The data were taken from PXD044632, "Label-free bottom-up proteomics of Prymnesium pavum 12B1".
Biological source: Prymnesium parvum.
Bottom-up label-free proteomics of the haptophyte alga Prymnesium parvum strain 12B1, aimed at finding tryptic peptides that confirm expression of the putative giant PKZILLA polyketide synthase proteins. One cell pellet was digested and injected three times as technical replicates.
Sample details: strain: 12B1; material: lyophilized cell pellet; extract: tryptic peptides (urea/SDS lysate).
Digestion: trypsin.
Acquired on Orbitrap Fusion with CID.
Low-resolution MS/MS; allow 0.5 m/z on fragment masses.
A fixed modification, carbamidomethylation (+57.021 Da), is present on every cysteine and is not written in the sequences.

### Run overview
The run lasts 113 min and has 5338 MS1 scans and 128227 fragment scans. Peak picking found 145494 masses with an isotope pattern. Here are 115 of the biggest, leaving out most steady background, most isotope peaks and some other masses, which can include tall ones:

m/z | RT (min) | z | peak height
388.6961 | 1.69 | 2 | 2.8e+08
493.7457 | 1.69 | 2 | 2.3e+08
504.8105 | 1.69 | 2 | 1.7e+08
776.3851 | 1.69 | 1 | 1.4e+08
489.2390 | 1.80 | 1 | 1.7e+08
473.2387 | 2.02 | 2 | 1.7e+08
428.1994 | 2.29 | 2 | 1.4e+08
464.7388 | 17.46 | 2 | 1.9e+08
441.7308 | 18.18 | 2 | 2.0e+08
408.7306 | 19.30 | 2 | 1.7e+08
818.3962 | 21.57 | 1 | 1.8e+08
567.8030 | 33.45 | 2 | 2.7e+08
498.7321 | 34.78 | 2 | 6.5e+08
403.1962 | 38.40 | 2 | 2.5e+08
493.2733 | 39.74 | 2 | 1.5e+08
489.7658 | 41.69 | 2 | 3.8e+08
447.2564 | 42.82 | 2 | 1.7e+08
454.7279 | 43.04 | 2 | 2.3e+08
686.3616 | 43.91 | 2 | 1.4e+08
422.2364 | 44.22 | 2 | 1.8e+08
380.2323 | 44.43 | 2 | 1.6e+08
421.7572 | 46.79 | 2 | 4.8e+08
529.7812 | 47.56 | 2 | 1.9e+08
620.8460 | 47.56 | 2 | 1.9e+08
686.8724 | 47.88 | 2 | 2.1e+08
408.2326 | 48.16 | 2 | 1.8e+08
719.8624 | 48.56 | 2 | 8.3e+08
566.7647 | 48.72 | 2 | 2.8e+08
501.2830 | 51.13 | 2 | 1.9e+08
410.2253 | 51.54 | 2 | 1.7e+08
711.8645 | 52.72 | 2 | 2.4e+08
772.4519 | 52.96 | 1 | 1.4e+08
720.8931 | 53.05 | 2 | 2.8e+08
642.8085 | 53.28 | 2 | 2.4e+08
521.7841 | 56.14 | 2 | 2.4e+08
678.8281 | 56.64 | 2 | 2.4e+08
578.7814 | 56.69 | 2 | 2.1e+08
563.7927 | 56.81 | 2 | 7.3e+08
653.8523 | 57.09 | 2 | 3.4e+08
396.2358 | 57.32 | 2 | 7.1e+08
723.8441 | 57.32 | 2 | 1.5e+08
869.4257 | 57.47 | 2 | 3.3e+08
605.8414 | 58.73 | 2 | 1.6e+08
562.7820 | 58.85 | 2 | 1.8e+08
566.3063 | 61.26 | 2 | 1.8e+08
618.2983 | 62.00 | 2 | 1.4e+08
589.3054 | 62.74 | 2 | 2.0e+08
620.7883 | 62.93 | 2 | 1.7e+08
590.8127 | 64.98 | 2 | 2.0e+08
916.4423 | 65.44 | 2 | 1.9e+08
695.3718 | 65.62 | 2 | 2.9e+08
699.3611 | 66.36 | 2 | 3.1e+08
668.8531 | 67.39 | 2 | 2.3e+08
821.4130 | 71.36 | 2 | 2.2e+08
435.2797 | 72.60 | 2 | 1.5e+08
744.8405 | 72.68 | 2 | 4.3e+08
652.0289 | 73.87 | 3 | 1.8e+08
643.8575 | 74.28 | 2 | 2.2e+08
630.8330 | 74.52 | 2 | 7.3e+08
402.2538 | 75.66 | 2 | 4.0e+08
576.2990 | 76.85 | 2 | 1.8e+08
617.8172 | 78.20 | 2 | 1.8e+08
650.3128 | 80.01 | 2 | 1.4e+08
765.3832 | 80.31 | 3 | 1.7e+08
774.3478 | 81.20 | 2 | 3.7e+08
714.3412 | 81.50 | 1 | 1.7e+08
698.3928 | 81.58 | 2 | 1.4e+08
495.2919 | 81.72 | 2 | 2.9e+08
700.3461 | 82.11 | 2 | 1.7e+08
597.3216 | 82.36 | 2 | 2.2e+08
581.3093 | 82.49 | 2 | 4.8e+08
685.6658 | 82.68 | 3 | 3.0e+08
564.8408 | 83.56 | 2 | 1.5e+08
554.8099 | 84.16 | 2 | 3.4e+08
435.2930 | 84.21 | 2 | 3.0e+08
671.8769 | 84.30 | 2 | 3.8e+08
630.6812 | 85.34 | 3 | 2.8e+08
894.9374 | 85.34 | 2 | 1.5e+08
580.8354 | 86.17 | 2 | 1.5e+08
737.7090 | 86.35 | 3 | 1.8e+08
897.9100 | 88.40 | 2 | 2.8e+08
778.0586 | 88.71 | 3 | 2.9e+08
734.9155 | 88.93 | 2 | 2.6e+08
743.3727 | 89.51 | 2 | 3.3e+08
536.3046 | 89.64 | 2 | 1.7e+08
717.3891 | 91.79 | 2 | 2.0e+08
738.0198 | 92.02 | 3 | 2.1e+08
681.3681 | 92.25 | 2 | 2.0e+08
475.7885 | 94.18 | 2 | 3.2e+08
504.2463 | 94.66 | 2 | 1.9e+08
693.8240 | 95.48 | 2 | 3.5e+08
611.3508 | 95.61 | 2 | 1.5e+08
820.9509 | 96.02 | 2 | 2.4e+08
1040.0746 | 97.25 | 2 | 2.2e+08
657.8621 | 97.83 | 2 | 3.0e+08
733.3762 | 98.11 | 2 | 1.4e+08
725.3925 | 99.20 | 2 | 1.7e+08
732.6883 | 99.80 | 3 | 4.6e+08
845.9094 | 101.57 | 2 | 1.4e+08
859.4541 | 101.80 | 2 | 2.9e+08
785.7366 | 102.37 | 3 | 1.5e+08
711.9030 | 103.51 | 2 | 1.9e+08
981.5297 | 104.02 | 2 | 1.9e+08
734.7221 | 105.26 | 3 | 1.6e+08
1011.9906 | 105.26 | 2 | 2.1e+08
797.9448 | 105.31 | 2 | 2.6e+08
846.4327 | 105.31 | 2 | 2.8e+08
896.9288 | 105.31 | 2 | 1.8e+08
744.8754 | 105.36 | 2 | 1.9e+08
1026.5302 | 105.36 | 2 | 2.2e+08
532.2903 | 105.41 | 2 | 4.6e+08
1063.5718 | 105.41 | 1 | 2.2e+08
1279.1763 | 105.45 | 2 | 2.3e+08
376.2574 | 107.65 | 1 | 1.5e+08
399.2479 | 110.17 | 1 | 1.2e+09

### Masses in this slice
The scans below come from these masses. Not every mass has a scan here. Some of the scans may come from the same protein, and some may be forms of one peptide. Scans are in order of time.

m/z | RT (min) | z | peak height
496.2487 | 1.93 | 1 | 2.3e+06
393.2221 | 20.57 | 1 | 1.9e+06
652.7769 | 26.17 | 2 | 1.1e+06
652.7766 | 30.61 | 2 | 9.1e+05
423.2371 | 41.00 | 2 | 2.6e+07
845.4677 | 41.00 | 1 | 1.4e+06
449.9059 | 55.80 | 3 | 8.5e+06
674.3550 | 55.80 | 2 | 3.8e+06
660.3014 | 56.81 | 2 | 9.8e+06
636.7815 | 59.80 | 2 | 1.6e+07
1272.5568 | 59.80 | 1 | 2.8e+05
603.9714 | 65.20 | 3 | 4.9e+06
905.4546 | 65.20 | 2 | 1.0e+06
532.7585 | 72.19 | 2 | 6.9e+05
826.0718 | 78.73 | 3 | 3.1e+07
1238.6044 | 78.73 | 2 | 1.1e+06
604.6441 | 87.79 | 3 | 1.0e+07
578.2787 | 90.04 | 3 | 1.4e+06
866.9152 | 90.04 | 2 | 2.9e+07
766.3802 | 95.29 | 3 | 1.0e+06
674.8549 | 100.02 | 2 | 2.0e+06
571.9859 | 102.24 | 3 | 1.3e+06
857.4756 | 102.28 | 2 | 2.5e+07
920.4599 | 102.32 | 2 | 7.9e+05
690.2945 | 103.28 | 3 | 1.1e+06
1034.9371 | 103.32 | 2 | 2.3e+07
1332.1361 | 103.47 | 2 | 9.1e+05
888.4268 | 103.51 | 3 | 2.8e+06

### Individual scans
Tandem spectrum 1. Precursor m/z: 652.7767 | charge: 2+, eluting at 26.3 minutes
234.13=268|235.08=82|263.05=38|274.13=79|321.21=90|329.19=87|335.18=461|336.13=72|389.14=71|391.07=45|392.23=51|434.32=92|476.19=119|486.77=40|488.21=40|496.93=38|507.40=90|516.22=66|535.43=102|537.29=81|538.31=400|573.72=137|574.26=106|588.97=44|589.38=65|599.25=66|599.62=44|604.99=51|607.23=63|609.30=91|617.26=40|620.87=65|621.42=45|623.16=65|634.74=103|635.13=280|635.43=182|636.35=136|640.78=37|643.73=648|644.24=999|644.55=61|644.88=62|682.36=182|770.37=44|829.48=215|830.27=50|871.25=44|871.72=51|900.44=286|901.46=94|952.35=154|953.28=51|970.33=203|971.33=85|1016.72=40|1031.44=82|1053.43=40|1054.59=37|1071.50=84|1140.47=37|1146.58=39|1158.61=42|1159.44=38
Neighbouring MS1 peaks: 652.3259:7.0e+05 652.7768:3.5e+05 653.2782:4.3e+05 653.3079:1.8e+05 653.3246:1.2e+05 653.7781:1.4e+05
What each peak is:
- 234.13: y2
- 274.13: b3
- 335.18: y3
- 434.32: y4
- 476.19: b5
- 507.40: y9-H2O^2
- 516.22: y9^2
- 535.43: y5
- 573.72: y10^2
- 623.16: b6
- 643.73: parent-H2O^2
- 682.36: y6
- 770.37: b7
- 829.48: y7
- 871.25: b8
- 900.44: y8
- 901.46: y8+i
- 952.35: b9-H2O
- 953.28: b9-H2O+i
- 970.33: b9
- 971.33: b9+i
- 1031.44: y9
- 1053.43: b10-H2O
- 1071.50: b10
- 1140.47: b11-H2O
- 1146.58: y10
- 1158.61: b11
- 1159.44: b11+i
Rank 1: GTDMAM(+15.99)M(+15.99)TVTSK (high, 99%)

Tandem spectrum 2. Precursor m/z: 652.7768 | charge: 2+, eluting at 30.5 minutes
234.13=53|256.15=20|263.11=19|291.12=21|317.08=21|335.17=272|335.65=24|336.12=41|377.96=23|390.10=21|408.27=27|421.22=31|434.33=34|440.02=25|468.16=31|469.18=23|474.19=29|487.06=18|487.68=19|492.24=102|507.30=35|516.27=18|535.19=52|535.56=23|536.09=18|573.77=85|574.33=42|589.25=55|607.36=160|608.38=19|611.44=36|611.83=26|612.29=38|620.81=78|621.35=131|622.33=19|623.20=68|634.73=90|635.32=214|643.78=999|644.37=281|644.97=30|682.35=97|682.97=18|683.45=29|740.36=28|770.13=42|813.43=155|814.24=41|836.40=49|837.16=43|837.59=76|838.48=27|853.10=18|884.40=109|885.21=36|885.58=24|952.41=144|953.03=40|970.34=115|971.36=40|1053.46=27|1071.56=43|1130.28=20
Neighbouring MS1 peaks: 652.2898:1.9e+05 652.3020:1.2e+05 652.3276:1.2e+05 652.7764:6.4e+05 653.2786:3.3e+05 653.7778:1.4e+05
Same precursor as scan 1, but 4 min later. A modification may sit on another residue here, which would move the fragments between the two sites. The peaks in common include that scan's b7, b9, y2, y3, y4, y5, y6 and y10^2.
What each peak is:
- 234.13: y2
- 256.15: b3-H2O
- 317.08: y3-H2O
- 335.17: y3
- 421.22: b4
- 434.33: y4
- 474.19: b5-H2O
- 492.24: b5
- 535.19: y5
- 573.77: y10^2
- 623.20: b6
- 643.78: parent-H2O^2
- 682.35: y6
- 770.13: b7
- 813.43: y7
- 814.24: y7+i
- 884.40: y8
- 885.21: y8+i
- 952.41: b9-H2O
- 970.34: b9
- 971.36: b9+i
- 1053.46: b10-H2O
Rank 1: GTDM(+15.99)AMM(+15.99)TVTSK (high, 98%)

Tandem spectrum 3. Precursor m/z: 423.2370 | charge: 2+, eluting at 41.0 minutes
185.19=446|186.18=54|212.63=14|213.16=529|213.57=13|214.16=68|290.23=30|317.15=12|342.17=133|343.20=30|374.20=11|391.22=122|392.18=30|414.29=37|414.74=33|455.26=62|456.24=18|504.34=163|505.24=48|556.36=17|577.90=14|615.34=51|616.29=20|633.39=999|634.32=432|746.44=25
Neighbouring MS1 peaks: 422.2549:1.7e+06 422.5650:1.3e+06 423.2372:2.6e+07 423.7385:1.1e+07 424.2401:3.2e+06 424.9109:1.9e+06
What each peak is:
- 185.19: a2
- 213.16: b2
- 290.23: y2
- 342.17: b3
- 391.22: y3
- 392.18: y3+i
- 414.29: parent-H2O^2
- 455.26: b4
- 456.24: b4+i
- 504.34: y4
- 505.24: y4+i
- 556.36: b5
- 615.34: y5-H2O
- 633.39: y5
- 634.32: y5+i
- 746.44: y6
Rank 1: VIELTDR (high, 99%)

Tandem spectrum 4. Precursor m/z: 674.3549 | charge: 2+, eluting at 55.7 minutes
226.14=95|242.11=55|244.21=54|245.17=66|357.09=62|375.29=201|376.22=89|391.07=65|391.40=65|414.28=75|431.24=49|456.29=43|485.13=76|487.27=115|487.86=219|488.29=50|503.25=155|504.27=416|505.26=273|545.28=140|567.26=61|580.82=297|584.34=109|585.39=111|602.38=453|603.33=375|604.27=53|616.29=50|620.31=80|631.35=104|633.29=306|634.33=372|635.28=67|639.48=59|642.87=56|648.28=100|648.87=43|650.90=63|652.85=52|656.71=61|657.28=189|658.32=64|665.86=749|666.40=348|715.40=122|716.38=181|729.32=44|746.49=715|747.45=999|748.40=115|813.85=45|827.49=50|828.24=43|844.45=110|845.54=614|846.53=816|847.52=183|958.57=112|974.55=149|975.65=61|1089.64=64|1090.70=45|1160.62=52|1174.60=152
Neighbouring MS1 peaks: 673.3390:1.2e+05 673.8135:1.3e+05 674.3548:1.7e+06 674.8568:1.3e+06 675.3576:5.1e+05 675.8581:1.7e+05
Against scan 3, the neutral mass is about 502.24 Da heavier. Shared peaks include that scan's y4, y5 and y6. Moved by the same mass: that scan's b2 to 715.40 (b7 here), b3 to 844.45 (b8 here).
What each peak is:
- 242.11: b3-H2O
- 357.09: b4-H2O
- 375.29: b4
- 485.13: b5-H2O
- 487.27: y4-NH3 or y8^2
- 503.25: b5
- 504.27: y4
- 580.82: y10^2
- 584.34: b6-H2O
- 585.39: b6-NH3
- 602.38: b6
- 616.29: y5-NH3
- 633.29: y5
- 715.40: b7
- 729.32: y6-NH3
- 746.49: y6
- 844.45: b8
- 845.54: y7
Rank 1: STADKVIELTDR (high, 99%)

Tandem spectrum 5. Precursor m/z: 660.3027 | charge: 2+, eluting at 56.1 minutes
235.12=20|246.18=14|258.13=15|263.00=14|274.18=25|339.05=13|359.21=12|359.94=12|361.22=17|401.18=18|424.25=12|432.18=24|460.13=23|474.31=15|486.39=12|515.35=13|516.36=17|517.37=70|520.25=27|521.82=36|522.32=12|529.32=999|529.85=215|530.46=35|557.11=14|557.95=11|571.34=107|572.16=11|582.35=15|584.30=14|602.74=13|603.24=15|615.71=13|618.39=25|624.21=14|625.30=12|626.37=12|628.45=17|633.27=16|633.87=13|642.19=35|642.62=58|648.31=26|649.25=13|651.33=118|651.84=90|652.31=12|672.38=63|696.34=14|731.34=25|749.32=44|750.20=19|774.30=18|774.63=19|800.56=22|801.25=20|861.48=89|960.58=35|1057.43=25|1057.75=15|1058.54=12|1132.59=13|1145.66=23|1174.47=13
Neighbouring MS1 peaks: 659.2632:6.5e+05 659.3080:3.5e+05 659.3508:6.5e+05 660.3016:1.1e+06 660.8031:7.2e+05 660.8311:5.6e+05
What each peak is:
- 274.18: y2
- 520.25: b4
- 529.32: y9^2
- 571.34: y5
- 572.16: y5+i
- 648.31: b5
- 649.25: b5+i
- 651.33: parent-H2O^2
- 672.38: y6
- 731.34: b6-H2O
- 749.32: b6
- 750.20: b6+i
- 800.56: y7
- 960.58: y8
- 1057.43: y9
- 1145.66: b10
Rank 1: DFPCQTPAEVR (high, 99%)

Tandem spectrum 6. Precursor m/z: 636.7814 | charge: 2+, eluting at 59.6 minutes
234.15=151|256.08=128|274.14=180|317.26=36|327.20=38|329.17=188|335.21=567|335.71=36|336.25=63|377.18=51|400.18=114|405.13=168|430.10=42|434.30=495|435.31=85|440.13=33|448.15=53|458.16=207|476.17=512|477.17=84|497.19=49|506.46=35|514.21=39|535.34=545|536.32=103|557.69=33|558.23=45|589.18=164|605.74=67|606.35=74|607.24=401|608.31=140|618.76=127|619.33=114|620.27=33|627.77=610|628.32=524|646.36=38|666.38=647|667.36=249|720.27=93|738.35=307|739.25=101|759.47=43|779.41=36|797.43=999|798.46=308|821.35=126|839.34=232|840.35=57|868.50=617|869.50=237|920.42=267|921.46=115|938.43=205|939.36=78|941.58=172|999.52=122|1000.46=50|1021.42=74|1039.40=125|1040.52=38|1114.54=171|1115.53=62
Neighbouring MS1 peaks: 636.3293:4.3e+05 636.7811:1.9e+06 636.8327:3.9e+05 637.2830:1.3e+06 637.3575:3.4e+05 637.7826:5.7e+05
Relative to scan 1, this peptide measures about 31.99 Da lighter. The peaks in common include that scan's b3, b5, y2, y3, y4 and y5. Shifted by that mass: scan 1's b7 to 738.35, b8 to 839.34, b9 to 938.43, b10 to 1039.40, y7 to 797.43.
What each peak is:
- 234.15: y2
- 256.08: b3-H2O
- 274.14: b3
- 317.26: y3-H2O
- 335.21: y3
- 377.18: a4
- 405.13: b4
- 434.30: y4
- 435.31: y4+i
- 448.15: a5
- 458.16: b5-H2O
- 476.17: b5
- 477.17: b5+i
- 535.34: y5
- 536.32: y5+i
- 557.69: y10^2
- 589.18: b6-H2O
- 607.24: b6
- 627.77: parent-H2O^2
- 666.38: y6
- 667.36: y6+i
- 720.27: b7-H2O
- 738.35: b7
- 739.25: b7+i
- 779.41: y7-H2O
- 797.43: y7
- 798.46: y7+i
- 821.35: b8-H2O
- 839.34: b8
- 840.35: b8+i
- 868.50: y8
- 869.50: y8+i
- 920.42: b9-H2O
- 921.46: b9-H2O+i
- 938.43: b9
- 939.36: b9+i
- 999.52: y9
- 1000.46: y9+i
- 1021.42: b10-H2O
- 1039.40: b10
- 1040.52: b10+i
- 1114.54: y10
- 1115.53: y10+i
Rank 1: GTDMAMMTVTSK (high, 99%)

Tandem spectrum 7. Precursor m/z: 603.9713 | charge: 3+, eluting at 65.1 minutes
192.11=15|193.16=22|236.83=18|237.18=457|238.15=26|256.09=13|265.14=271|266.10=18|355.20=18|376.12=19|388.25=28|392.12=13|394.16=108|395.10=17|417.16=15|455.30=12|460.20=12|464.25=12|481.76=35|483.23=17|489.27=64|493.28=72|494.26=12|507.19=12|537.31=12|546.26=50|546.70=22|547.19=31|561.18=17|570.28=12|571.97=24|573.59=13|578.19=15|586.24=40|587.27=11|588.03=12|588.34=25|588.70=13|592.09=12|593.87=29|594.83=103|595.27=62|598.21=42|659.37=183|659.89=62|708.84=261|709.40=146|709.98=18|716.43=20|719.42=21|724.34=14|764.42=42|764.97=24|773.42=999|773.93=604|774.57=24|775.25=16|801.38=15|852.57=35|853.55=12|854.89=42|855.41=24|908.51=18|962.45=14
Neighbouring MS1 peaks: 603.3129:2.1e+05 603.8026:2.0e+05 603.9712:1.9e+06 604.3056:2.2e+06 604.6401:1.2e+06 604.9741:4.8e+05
What each peak is:
- 237.18: a2
- 265.14: b2
- 388.25: y4
- 394.16: b3
- 395.10: b3+i
- 481.76: y9^2
- 493.28: b4
- 494.26: b4+i
- 546.26: y10^2
- 586.24: y6-H2O
- 587.27: y6-H2O+i
- 588.34: b5-H2O
- 593.87: y11-H2O^2
- 594.83: b10-H2O^2
- 659.37: y12^2
- 708.84: y13^2
- 719.42: b6
- 764.42: y14-H2O^2
- 773.42: y14^2
- 854.89: y15^2
Rank 1: TYEVLIEETKDTPSGK (high, 99%)

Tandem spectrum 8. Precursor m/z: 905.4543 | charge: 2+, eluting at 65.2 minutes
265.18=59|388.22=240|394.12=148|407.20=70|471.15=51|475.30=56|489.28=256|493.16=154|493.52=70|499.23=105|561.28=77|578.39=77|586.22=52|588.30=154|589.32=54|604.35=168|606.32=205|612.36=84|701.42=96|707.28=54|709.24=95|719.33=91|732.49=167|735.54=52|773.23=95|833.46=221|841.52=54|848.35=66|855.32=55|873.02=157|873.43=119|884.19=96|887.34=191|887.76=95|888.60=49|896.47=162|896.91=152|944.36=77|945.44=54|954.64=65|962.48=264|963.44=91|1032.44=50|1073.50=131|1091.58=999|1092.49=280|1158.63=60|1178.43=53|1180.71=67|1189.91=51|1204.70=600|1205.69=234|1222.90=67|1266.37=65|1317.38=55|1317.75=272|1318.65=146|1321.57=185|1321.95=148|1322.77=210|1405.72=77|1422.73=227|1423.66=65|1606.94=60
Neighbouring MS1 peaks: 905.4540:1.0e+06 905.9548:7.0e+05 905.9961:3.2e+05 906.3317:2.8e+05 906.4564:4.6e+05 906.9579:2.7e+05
The same neutral mass as scan 7, in a different charge state and at about the same time. The peaks in common include scan 7's b2, b3, b4, b6, y4 and y13^2.
What each peak is:
- 265.18: b2
- 388.22: y4
- 394.12: b3
- 475.30: b4-H2O
- 489.28: y5
- 493.16: b4
- 578.39: a5
- 586.22: y6-H2O
- 588.30: b5-H2O
- 604.35: y6
- 606.32: b5
- 701.42: b6-H2O
- 709.24: y13^2
- 719.33: b6
- 732.49: y7
- 833.46: y8
- 848.35: b7
- 896.47: parent-H2O^2
- 944.36: y9-H2O
- 962.48: y9
- 963.44: y9+i
- 1073.50: y10-H2O
- 1091.58: y10
- 1092.49: y10+i
- 1204.70: y11
- 1205.69: y11+i
- 1317.75: y12
- 1318.65: y12+i
- 1321.57: b11
- 1405.72: b12-NH3
- 1422.73: b12
- 1423.66: b12+i
- 1606.94: b14
Rank 1: TYEVLIEETKDTPSGK (high, 99%)

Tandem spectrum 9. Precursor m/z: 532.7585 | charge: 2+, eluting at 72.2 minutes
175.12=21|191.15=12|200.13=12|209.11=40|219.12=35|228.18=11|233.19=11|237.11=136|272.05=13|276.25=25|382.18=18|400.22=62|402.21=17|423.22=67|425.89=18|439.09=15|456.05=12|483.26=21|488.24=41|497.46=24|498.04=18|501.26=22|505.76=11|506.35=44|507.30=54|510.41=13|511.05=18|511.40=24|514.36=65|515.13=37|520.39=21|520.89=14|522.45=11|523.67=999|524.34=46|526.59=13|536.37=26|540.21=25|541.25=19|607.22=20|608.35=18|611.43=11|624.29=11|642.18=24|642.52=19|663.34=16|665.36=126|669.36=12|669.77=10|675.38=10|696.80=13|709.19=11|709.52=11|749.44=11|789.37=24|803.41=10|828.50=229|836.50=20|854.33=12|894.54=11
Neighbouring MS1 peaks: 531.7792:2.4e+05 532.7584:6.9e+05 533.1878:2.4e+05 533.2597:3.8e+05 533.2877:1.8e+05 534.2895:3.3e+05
What each peak is:
- 175.12: y1
- 209.11: a2
- 219.12: b2-H2O
- 237.11: b2
- 276.25: y2
- 400.22: b3
- 423.22: y3
- 483.26: y7^2
- 501.26: a4
- 523.67: parent-H2O^2
- 536.37: y4
- 642.18: b5
- 665.36: y5
- 789.37: b6
- 828.50: y6
Rank 1: (+27.99)-AHYELFTR (fairly high, 85%); or another sequence or form (very low, 15%)

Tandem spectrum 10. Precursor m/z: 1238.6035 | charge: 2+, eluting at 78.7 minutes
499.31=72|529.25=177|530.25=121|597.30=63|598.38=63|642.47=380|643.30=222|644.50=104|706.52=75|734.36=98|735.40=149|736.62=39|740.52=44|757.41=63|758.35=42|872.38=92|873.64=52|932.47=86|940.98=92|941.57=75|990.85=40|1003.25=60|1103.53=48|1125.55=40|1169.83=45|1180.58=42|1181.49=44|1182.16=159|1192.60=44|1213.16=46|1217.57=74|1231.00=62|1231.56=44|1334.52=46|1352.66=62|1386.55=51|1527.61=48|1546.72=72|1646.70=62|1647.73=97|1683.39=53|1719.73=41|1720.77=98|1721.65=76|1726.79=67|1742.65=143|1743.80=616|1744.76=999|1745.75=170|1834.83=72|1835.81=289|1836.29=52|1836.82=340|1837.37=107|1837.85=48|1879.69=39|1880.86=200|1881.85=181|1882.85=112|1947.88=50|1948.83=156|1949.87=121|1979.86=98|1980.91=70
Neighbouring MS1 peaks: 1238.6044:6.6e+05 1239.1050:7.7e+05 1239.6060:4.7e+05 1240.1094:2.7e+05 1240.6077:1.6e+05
What each peak is:
- 529.25: y5
- 597.30: b6
- 642.47: y6
- 706.52: a7
- 734.36: b7
- 757.41: y7
- 872.38: y8
- 932.47: b9
- 1527.61: y14-NH3
- 1719.73: b16
- 1742.65: y16
- 1834.83: b17
- 1879.69: y17
- 1947.88: b18
Rank 1: DAVVLVHPTCGPTQEDDIPGTVR (fairly high, 90%)

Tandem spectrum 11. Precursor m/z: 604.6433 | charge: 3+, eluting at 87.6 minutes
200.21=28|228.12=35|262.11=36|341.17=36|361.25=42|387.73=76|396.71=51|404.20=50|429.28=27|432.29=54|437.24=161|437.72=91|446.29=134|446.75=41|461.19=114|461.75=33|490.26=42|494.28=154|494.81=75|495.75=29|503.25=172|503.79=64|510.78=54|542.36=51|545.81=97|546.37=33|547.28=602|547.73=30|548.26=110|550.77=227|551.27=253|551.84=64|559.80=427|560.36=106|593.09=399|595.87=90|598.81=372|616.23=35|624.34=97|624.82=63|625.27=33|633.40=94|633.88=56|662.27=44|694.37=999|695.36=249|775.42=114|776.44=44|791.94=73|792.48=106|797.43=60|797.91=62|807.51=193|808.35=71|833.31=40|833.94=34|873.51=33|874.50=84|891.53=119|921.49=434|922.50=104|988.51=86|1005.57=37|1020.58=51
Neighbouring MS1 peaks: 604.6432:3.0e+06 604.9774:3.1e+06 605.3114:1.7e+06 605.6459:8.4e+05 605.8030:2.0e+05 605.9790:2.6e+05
What each peak is:
- 262.11: y2
- 361.25: y3
- 396.71: b8^2
- 437.24: b9-H2O^2
- 446.29: b9^2 or b4-H2O
- 461.19: y8^2
- 490.26: y4
- 494.28: b10-H2O^2
- 503.25: b10^2 or b5-H2O
- 510.78: y9^2
- 547.28: y5
- 550.77: b11-H2O^2
- 559.80: b11^2
- 598.81: parent-H2O^3
- 624.34: b12-H2O^2
- 633.40: b12^2
- 694.37: y6
- 695.36: y6+i
- 791.94: y15^2
- 792.48: b8
- 807.51: y7
- 808.35: y7+i
- 873.51: b9-H2O
- 874.50: b9-NH3
- 891.53: b9
- 921.49: y8
- 922.50: y8+i
- 988.51: b10-NH3
- 1005.57: b10
- 1020.58: y9
Rank 1: QTPHGGTLVNLFGEVDK (high, 99%)

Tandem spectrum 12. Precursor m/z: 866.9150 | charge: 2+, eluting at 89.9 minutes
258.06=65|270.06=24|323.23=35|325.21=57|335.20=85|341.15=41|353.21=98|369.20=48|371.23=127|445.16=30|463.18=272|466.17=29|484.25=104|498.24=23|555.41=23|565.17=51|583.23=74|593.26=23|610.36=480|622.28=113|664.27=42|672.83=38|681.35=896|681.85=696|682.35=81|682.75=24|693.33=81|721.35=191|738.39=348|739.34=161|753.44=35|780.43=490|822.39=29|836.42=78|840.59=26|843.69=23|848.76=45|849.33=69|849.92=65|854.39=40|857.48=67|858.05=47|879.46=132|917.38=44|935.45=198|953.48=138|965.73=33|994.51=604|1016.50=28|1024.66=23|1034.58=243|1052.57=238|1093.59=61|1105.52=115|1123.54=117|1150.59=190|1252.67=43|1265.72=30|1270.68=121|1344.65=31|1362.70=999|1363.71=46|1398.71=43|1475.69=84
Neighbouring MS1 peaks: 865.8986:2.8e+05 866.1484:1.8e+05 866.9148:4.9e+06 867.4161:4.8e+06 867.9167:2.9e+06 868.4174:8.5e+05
What each peak is:
- 258.06: b2
- 335.20: y2
- 353.21: b3-H2O
- 371.23: b3
- 445.16: y3-H2O
- 463.18: y3
- 555.41: a5
- 565.17: b5-H2O
- 583.23: b5
- 593.26: y4-NH3
- 610.36: y4
- 622.28: b6-H2O
- 664.27: y5-NH3
- 672.83: y12-H2O^2
- 681.35: y5
- 681.85: y12^2
- 721.35: b7-H2O
- 738.39: y13^2
- 780.43: y6
- 836.42: b8-H2O
- 854.39: b8
- 858.05: parent-H2O^2
- 879.46: y7
- 935.45: b9-H2O
- 953.48: b9
- 994.51: y8
- 1024.66: a10
- 1034.58: b10-H2O
- 1052.57: b10
- 1093.59: y9
- 1105.52: b11-H2O
- 1123.54: b11
- 1150.59: y10
- 1252.67: b12-H2O
- 1265.72: y11
- 1270.68: b12
- 1344.65: y12-H2O
- 1362.70: y12
- 1363.71: y12+i
- 1398.71: b13
- 1475.69: y13
Rank 1: EQLPDGVDVVAFQCR (high, 99%)

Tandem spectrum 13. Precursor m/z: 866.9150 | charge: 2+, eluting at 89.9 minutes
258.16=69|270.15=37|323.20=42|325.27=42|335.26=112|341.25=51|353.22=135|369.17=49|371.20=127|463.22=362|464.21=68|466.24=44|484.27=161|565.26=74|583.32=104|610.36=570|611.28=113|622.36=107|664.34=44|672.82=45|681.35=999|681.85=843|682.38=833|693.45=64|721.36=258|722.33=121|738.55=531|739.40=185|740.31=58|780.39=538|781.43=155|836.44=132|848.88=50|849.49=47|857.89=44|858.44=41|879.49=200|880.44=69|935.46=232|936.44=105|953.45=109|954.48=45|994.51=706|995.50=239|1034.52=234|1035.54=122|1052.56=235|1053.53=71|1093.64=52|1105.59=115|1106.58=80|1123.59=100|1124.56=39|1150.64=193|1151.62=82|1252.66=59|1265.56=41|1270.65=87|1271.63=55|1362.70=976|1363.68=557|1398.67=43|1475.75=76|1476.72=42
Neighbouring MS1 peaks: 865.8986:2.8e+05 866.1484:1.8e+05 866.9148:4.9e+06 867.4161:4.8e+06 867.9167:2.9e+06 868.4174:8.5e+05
Same precursor as scan 12 and at about the same time. The peaks in common include scan 12's y8, y9, y10, y11, y12, y12^2, y13 and y13^2.
What each peak is:
- 258.16: b2
- 335.26: y2
- 353.22: b3-H2O
- 371.20: b3
- 463.22: y3
- 464.21: y3+i
- 565.26: b5-H2O
- 583.32: b5
- 610.36: y4
- 611.28: y4+i
- 622.36: b6-H2O
- 664.34: y5-NH3
- 672.82: y12-H2O^2
- 681.35: y5
- 681.85: y12^2
- 721.36: b7-H2O
- 738.55: y13^2
- 739.40: b7
- 740.31: b7+i
- 780.39: y6
- 781.43: y6+i
- 836.44: b8-H2O
- 857.89: parent-H2O^2
- 879.49: y7
- 880.44: y7+i
- 935.46: b9-H2O
- 953.45: b9
- 954.48: b9+i
- 994.51: y8
- 995.50: y8+i
- 1034.52: b10-H2O
- 1052.56: b10
- 1053.53: b10+i
- 1093.64: y9
- 1105.59: b11-H2O
- 1123.59: b11
- 1124.56: b11+i
- 1150.64: y10
- 1151.62: y10+i
- 1252.66: b12-H2O
- 1265.56: y11
- 1270.65: b12
- 1271.63: b12+i
- 1362.70: y12
- 1363.68: y12+i
- 1398.67: b13
- 1475.75: y13
- 1476.72: y13+i
Rank 1: EQLPDGVDVVAFQCR (high, 99%)

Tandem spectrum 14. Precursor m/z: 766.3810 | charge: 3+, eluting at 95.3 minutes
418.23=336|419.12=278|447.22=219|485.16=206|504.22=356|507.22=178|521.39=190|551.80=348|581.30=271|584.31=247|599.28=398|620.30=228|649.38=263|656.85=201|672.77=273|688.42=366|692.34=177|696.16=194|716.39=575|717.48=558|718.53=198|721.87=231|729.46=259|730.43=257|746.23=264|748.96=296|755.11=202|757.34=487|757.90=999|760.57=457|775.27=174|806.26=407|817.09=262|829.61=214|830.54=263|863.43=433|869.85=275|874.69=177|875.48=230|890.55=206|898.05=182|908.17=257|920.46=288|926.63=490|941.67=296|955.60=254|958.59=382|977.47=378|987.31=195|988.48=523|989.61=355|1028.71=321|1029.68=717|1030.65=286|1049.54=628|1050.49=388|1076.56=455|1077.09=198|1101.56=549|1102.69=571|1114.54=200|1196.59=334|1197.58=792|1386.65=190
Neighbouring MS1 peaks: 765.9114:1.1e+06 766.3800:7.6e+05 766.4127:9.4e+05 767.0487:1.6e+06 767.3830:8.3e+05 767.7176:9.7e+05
What each peak is:
- 447.22: b4
- 504.22: b5
- 521.39: y5
- 599.28: y11^2
- 649.38: y6
- 729.46: y21^3
- 757.34: b8-H2O
- 760.57: parent-H2O^3
- 775.27: b8
- 863.43: y8
- 988.48: b10
- 989.61: b10+i
- 1049.54: y10
- 1050.49: y10+i
- 1101.56: b11
- 1196.59: y11
Rank 1: (-17.03)-QTPHGGTLVNLFGEVDKSTADK (fairly high, 90%)

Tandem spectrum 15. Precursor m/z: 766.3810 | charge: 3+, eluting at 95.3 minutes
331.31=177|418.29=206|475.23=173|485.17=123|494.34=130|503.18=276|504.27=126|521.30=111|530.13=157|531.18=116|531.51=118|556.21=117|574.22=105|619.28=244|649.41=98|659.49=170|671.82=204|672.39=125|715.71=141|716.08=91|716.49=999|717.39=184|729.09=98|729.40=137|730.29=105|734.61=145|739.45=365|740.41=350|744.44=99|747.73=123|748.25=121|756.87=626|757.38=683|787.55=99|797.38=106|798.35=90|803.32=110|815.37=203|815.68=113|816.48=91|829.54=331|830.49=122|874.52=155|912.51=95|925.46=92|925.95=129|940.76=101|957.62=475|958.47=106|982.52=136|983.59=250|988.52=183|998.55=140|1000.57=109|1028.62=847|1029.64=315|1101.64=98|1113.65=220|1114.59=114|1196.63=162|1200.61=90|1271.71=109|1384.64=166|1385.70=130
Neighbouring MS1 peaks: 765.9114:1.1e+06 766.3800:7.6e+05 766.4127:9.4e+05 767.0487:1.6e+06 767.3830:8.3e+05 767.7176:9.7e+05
The same precursor as scan 14 and at about the same time. Recurring here: scan 14's b10, b11, y5, y6 and y11.
What each peak is:
- 521.30: y5
- 649.41: y6
- 757.38: b8-H2O
- 874.52: b9
- 925.95: y18^2
- 988.52: b10
- 1101.64: b11
- 1196.63: y11
Rank 1: (-17.03)-QTPHGGTLVNLFGEVDKSTADK (fairly high, 90%)

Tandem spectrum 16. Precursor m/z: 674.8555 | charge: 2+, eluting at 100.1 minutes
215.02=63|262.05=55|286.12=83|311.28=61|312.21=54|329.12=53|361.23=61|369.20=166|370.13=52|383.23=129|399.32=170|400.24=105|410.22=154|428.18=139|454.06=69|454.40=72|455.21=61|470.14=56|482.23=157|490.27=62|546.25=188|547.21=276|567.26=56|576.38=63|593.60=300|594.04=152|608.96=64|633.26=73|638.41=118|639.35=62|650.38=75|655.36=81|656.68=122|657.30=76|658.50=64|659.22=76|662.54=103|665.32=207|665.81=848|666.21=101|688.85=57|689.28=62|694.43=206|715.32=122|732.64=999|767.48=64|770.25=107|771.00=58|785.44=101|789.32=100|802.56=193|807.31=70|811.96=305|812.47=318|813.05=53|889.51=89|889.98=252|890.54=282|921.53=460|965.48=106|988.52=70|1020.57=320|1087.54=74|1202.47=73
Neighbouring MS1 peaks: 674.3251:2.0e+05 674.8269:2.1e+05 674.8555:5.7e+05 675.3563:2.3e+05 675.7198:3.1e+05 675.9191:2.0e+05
Against scan 11, the neutral mass is about 463.21 Da lighter. Recurring here: that scan's y2, y3, y4, y5, y6, y8 and y9. Moved by the same mass: scan 11's b8 to 329.12 (b4 here), b9 to 428.18 (b5 here).
What each peak is:
- 262.05: y2
- 311.28: b4-H2O
- 329.12: b4
- 361.23: y3
- 410.22: b5-H2O
- 428.18: b5
- 490.27: y4
- 547.21: y5
- 567.26: y10^2
- 638.41: b7-NH3
- 639.35: b7-NH3+i
- 655.36: b7
- 665.81: parent-H2O^2
- 694.43: y6
- 785.44: b8-NH3
- 802.56: b8
- 921.53: y8
- 988.52: b10
- 1020.57: y9
- 1087.54: b11
- 1202.47: b12
Rank 1: GGTLVNLFGEVDK (high, 99%)

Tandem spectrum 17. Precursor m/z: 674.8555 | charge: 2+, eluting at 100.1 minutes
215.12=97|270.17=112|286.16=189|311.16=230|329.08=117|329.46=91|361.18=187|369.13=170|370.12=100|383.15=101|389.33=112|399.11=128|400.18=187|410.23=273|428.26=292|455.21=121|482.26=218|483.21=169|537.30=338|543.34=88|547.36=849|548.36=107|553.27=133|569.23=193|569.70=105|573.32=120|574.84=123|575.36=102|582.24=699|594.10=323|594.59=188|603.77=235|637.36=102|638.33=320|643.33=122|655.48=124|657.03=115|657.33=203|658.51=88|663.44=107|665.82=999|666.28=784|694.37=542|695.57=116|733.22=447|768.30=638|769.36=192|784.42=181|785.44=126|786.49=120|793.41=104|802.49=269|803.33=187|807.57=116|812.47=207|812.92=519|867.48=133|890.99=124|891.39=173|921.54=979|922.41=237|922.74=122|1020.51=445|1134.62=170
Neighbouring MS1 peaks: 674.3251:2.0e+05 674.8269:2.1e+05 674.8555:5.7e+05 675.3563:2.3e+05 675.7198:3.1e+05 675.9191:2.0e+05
The same precursor as scan 16 and at about the same time. Recurring here: scan 16's b5, b7, b8, y3, y5, y6, y8 and y9.
What each peak is:
- 311.16: b4-H2O
- 329.08: b4
- 361.18: y3
- 410.23: b5-H2O
- 428.26: b5
- 547.36: y5
- 548.36: y5+i
- 637.36: b7-H2O
- 655.48: b7
- 665.82: parent-H2O^2
- 694.37: y6
- 784.42: b8-H2O
- 802.49: b8
- 807.57: y7
- 921.54: y8
- 922.41: y8+i
- 1020.51: y9
Rank 1: GGTLVNLFGEVDK (high, 99%)

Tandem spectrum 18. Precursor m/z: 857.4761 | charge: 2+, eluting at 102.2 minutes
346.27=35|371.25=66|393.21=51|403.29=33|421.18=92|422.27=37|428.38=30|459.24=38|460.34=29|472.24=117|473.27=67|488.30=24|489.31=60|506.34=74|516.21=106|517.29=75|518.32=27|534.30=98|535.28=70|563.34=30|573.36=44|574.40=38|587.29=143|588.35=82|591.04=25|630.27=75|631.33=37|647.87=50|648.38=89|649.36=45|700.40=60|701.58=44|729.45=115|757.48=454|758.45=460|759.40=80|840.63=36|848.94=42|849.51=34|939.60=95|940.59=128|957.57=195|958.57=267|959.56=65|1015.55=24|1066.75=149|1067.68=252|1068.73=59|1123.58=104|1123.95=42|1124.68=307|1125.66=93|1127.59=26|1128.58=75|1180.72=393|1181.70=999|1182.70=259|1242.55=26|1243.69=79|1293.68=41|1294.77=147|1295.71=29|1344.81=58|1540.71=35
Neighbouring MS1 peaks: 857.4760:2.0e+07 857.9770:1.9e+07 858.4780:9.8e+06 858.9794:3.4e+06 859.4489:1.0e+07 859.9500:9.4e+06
What each peak is:
- 371.25: y3
- 393.21: a4
- 403.29: b4-H2O
- 421.18: b4
- 472.24: y4
- 506.34: a5
- 516.21: b5-H2O
- 534.30: b5
- 563.34: a6
- 573.36: b6-H2O
- 587.29: y5
- 591.04: y12^2
- 630.27: b7-H2O
- 648.38: b7
- 649.36: b7+i
- 700.40: y6
- 757.48: y7
- 939.60: b10-H2O
- 957.57: b10
- 1066.75: y10
- 1123.58: y11
- 1127.59: b12
- 1180.72: y12
- 1242.55: b13
- 1293.68: y13
Rank 1: GSIYIGGPLVGIDTPVR (high, 99%)

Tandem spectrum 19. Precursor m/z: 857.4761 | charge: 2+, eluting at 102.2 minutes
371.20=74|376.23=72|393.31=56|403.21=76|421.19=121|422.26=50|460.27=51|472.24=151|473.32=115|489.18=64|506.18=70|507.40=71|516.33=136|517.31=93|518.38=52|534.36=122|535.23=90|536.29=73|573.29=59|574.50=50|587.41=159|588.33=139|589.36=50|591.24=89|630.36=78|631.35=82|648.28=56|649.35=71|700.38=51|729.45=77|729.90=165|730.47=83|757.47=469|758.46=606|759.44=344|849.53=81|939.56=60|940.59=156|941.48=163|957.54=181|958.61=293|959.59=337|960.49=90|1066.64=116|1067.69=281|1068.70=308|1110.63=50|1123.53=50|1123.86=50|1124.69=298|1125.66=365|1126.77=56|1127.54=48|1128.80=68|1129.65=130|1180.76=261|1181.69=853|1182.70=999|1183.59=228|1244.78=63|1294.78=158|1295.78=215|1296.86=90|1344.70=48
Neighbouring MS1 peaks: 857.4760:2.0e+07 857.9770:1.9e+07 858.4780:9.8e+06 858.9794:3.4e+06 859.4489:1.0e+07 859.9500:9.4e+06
The same precursor as scan 18 and at about the same time. Recurring here: scan 18's b10, y3, y4, y5, y6, y7, y10 and y12.
What each peak is:
- 371.20: y3
- 393.31: a4
- 403.21: b4-H2O
- 421.19: b4
- 472.24: y4
- 516.33: b5-H2O
- 534.36: b5
- 573.29: b6-H2O
- 587.41: y5
- 591.24: b6 or y12^2
- 630.36: b7-H2O
- 631.35: b7-NH3
- 648.28: b7
- 700.38: y6
- 757.47: y7
- 939.56: b10-H2O
- 957.54: b10
- 1066.64: y10
- 1110.63: b12-NH3
- 1180.76: y12
Rank 1: GSIYIGGPLVGIDTPVR (high, 99%)

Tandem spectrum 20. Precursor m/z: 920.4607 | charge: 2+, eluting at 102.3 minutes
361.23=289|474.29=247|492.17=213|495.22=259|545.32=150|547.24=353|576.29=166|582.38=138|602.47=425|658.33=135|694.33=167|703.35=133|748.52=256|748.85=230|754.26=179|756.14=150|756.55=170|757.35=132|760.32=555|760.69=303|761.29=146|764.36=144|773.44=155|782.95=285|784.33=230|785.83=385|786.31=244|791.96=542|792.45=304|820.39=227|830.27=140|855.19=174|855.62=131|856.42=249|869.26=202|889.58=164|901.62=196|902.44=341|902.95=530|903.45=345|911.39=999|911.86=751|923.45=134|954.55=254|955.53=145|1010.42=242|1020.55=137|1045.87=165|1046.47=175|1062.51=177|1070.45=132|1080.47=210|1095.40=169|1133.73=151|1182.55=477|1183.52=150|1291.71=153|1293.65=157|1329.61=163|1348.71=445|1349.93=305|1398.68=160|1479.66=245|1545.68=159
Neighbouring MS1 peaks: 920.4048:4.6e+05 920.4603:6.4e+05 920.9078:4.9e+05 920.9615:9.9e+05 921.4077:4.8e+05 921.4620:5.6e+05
Relative to scan 11, the neutral mass is about 28.00 Da heavier. The peaks in common include that scan's y3, y5, y6, y9 and y15^2. Shifted by that mass: scan 11's b8 to 820.39.
What each peak is:
- 361.23: y3
- 474.29: b4-H2O
- 492.17: b4
- 547.24: y5
- 694.33: y6
- 791.96: y15^2
- 820.39: b8
- 902.44: b9-NH3
- 911.39: parent-H2O^2
- 1020.55: y9
- 1133.73: y10
- 1291.71: y12
- 1293.65: b12
- 1348.71: y13
- 1479.66: b14
Rank 1: (+27.99)-QTPHGGTLVNLFGEVDK (medium, 75%); or QT(+27.99)PHGGTLVNLFGEVDK (very low, 5%); or another sequence or form (very low, 20%)

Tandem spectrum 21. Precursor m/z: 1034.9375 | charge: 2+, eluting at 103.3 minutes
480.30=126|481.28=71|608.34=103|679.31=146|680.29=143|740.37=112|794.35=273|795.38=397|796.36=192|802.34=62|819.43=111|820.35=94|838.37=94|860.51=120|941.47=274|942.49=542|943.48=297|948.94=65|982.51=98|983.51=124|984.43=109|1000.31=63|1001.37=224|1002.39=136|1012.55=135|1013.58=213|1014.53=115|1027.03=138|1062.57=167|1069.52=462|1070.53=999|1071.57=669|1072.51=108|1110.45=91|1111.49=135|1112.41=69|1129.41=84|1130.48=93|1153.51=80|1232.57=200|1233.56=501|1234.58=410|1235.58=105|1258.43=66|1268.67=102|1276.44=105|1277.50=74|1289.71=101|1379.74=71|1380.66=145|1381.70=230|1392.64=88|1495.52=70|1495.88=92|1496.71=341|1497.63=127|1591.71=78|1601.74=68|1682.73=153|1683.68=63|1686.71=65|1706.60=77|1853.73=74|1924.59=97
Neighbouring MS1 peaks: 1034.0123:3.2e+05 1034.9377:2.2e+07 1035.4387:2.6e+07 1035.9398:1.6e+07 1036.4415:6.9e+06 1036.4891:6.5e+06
What each peak is:
- 480.30: y4
- 608.34: y5
- 679.31: y6
- 794.35: y7
- 819.43: b8-H2O
- 941.47: y8
- 982.51: y18-H2O^2 or b9-H2O
- 1000.31: b9
- 1012.55: y9
- 1069.52: y10
- 1110.45: b11-H2O
- 1232.57: y11
- 1258.43: b12-NH3
- 1379.74: y12
- 1686.71: b16-H2O
Rank 1: SSVDGEDFYGAFDAQDFAK (high, 99%)

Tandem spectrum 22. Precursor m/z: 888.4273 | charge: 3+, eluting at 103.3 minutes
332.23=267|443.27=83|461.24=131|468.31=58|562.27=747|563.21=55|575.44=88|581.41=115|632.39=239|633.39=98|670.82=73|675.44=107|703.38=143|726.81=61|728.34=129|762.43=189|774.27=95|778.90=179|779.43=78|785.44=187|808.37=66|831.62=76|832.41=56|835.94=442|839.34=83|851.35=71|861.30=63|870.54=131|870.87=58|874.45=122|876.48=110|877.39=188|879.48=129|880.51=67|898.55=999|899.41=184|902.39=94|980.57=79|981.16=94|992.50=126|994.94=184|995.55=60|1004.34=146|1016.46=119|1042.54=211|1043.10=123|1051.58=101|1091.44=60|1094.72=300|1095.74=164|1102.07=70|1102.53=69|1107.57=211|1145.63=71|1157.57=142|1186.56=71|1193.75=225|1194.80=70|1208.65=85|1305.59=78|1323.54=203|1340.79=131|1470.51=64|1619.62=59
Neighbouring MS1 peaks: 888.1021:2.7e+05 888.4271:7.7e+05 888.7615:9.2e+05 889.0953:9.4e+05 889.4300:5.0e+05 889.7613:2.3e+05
What each peak is:
- 332.23: y3
- 443.27: y4-H2O
- 461.24: y4
- 468.31: b5
- 562.27: y5
- 563.21: y5+i
- 581.41: b6
- 670.82: b13^2
- 675.44: y6
- 726.81: y13-H2O^2
- 728.34: b7 or b14^2
- 762.43: y7
- 778.90: b15^2
- 785.44: b8 or y14^2
- 835.94: b16^2
- 870.54: a9
- 874.45: y16-H2O^2
- 877.39: y8
- 898.55: b9
- 899.41: b9+i
- 992.50: y9
- 994.94: b19^2
- 995.55: b10
- 1051.58: b20^2
- 1094.72: b11
- 1095.74: b11+i
- 1102.07: b21^2
- 1107.57: y10
- 1157.57: b22-H2O^2
- 1193.75: b12
- 1194.80: b12+i
- 1208.65: y11
- 1305.59: y12-H2O
- 1323.54: y12
- 1340.79: b13
- 1470.51: y13
Rank 1: LPSGLIM(+15.99)GLPVVM(+15.99)DTDDDSITEGQK (high, 99%)

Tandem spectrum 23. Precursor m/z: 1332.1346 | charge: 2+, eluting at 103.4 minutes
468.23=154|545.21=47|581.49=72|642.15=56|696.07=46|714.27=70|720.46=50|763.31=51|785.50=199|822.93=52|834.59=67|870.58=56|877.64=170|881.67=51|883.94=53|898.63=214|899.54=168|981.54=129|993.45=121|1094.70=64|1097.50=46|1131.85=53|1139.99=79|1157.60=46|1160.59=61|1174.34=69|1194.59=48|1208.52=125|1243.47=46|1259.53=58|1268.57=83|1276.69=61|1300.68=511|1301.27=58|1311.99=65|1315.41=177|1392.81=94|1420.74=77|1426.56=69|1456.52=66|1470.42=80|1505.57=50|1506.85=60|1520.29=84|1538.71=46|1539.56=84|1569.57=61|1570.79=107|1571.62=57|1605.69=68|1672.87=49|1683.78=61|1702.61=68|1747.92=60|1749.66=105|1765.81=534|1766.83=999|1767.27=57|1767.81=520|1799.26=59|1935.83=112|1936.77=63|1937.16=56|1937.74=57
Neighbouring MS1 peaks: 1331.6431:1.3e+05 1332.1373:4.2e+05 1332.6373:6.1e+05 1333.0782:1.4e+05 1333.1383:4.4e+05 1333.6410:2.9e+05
Same neutral mass as scan 22, in a different charge state and at about the same time. Recurring here: scan 22's b5, b6, b9, b11, y8, y11 and y13.
What each peak is:
- 468.23: b5
- 545.21: y5-NH3
- 581.49: b6
- 785.50: b8
- 870.58: a9
- 877.64: y8
- 898.63: b9
- 1094.70: b11
- 1208.52: y11
- 1470.42: y13
- 1538.71: b15-H2O
- 1569.57: y14
- 1747.92: y16-H2O
- 1765.81: y16
- 1935.83: y18
- 1936.77: y18+i
Rank 1: LPSGLIM(+15.99)GLPVVM(+15.99)DTDDDSITEGQK (fairly high, 90%)

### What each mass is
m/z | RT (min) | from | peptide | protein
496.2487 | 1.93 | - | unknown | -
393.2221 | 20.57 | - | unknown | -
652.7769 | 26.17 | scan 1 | GTDMAM(+15.99)M(+15.99)TVTSK | sulfate adenylyltransferase (A0AB34JS56)
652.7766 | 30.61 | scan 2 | GTDM(+15.99)AMM(+15.99)TVTSK | sulfate adenylyltransferase (A0AB34JS56)
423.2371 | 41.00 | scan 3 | VIELTDR | sulfate adenylyltransferase (A0AB34JS56)
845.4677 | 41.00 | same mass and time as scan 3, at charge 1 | VIELTDR | sulfate adenylyltransferase (A0AB34JS56)
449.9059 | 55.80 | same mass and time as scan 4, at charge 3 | STADKVIELTDR | sulfate adenylyltransferase (A0AB34JS56)
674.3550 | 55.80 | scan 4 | STADKVIELTDR | sulfate adenylyltransferase (A0AB34JS56)
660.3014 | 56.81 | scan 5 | DFPCQTPAEVR | sulfate adenylyltransferase (A0AB34JS56)
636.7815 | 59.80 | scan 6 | GTDMAMMTVTSK | sulfate adenylyltransferase (A0AB34JS56)
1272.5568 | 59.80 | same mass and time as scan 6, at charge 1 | GTDMAMMTVTSK | sulfate adenylyltransferase (A0AB34JS56)
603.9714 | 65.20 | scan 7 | TYEVLIEETKDTPSGK | sulfate adenylyltransferase (A0AB34JS56)
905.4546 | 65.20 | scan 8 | TYEVLIEETKDTPSGK | sulfate adenylyltransferase (A0AB34JS56)
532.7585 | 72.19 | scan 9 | (+27.99)-AHYELFTR | sulfate adenylyltransferase (A0AB34JS56)
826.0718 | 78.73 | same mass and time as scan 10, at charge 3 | DAVVLVHPTCGPTQEDDIPGTVR | sulfate adenylyltransferase (A0AB34JS56)
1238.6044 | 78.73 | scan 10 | DAVVLVHPTCGPTQEDDIPGTVR | sulfate adenylyltransferase (A0AB34JS56)
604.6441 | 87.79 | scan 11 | QTPHGGTLVNLFGEVDK | sulfate adenylyltransferase (A0AB34JS56)
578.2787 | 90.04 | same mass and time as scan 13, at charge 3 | EQLPDGVDVVAFQCR | sulfate adenylyltransferase (A0AB34JS56)
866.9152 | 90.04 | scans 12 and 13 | EQLPDGVDVVAFQCR | sulfate adenylyltransferase (A0AB34JS56)
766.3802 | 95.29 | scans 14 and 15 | (-17.03)-QTPHGGTLVNLFGEVDKSTADK | sulfate adenylyltransferase (A0AB34JS56)
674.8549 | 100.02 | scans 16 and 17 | GGTLVNLFGEVDK | sulfate adenylyltransferase (A0AB34JS56)
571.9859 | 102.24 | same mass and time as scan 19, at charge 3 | GSIYIGGPLVGIDTPVR | sulfate adenylyltransferase (A0AB34JS56)
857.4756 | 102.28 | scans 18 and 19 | GSIYIGGPLVGIDTPVR | sulfate adenylyltransferase (A0AB34JS56)
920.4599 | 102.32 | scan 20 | (+27.99)-QTPHGGTLVNLFGEVDK (site uncertain) | sulfate adenylyltransferase (A0AB34JS56)
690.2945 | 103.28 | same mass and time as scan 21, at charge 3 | SSVDGEDFYGAFDAQDFAK | sulfate adenylyltransferase (A0AB34JS56)
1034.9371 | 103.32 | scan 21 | SSVDGEDFYGAFDAQDFAK | sulfate adenylyltransferase (A0AB34JS56)
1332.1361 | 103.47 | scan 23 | LPSGLIM(+15.99)GLPVVM(+15.99)DTDDDSITEGQK | sulfate adenylyltransferase (A0AB34JS56)
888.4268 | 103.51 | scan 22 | LPSGLIM(+15.99)GLPVVM(+15.99)DTDDDSITEGQK | sulfate adenylyltransferase (A0AB34JS56)

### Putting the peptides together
- Scans 1, 2, 3, 4, 5, 6, 7, 8, 9, 10, 11, 12, 13, 14, 15, 16, 17, 18, 19, 20, 21, 22 and 23: 14 peptides of sulfate adenylyltransferase (AB1Y20_018687, A0AB34JS56). These scans cover residues 37-65, 99-123, 130-141, 172-214, 220-227, 237-259, 262-277 and 322-340 of its 416 residues.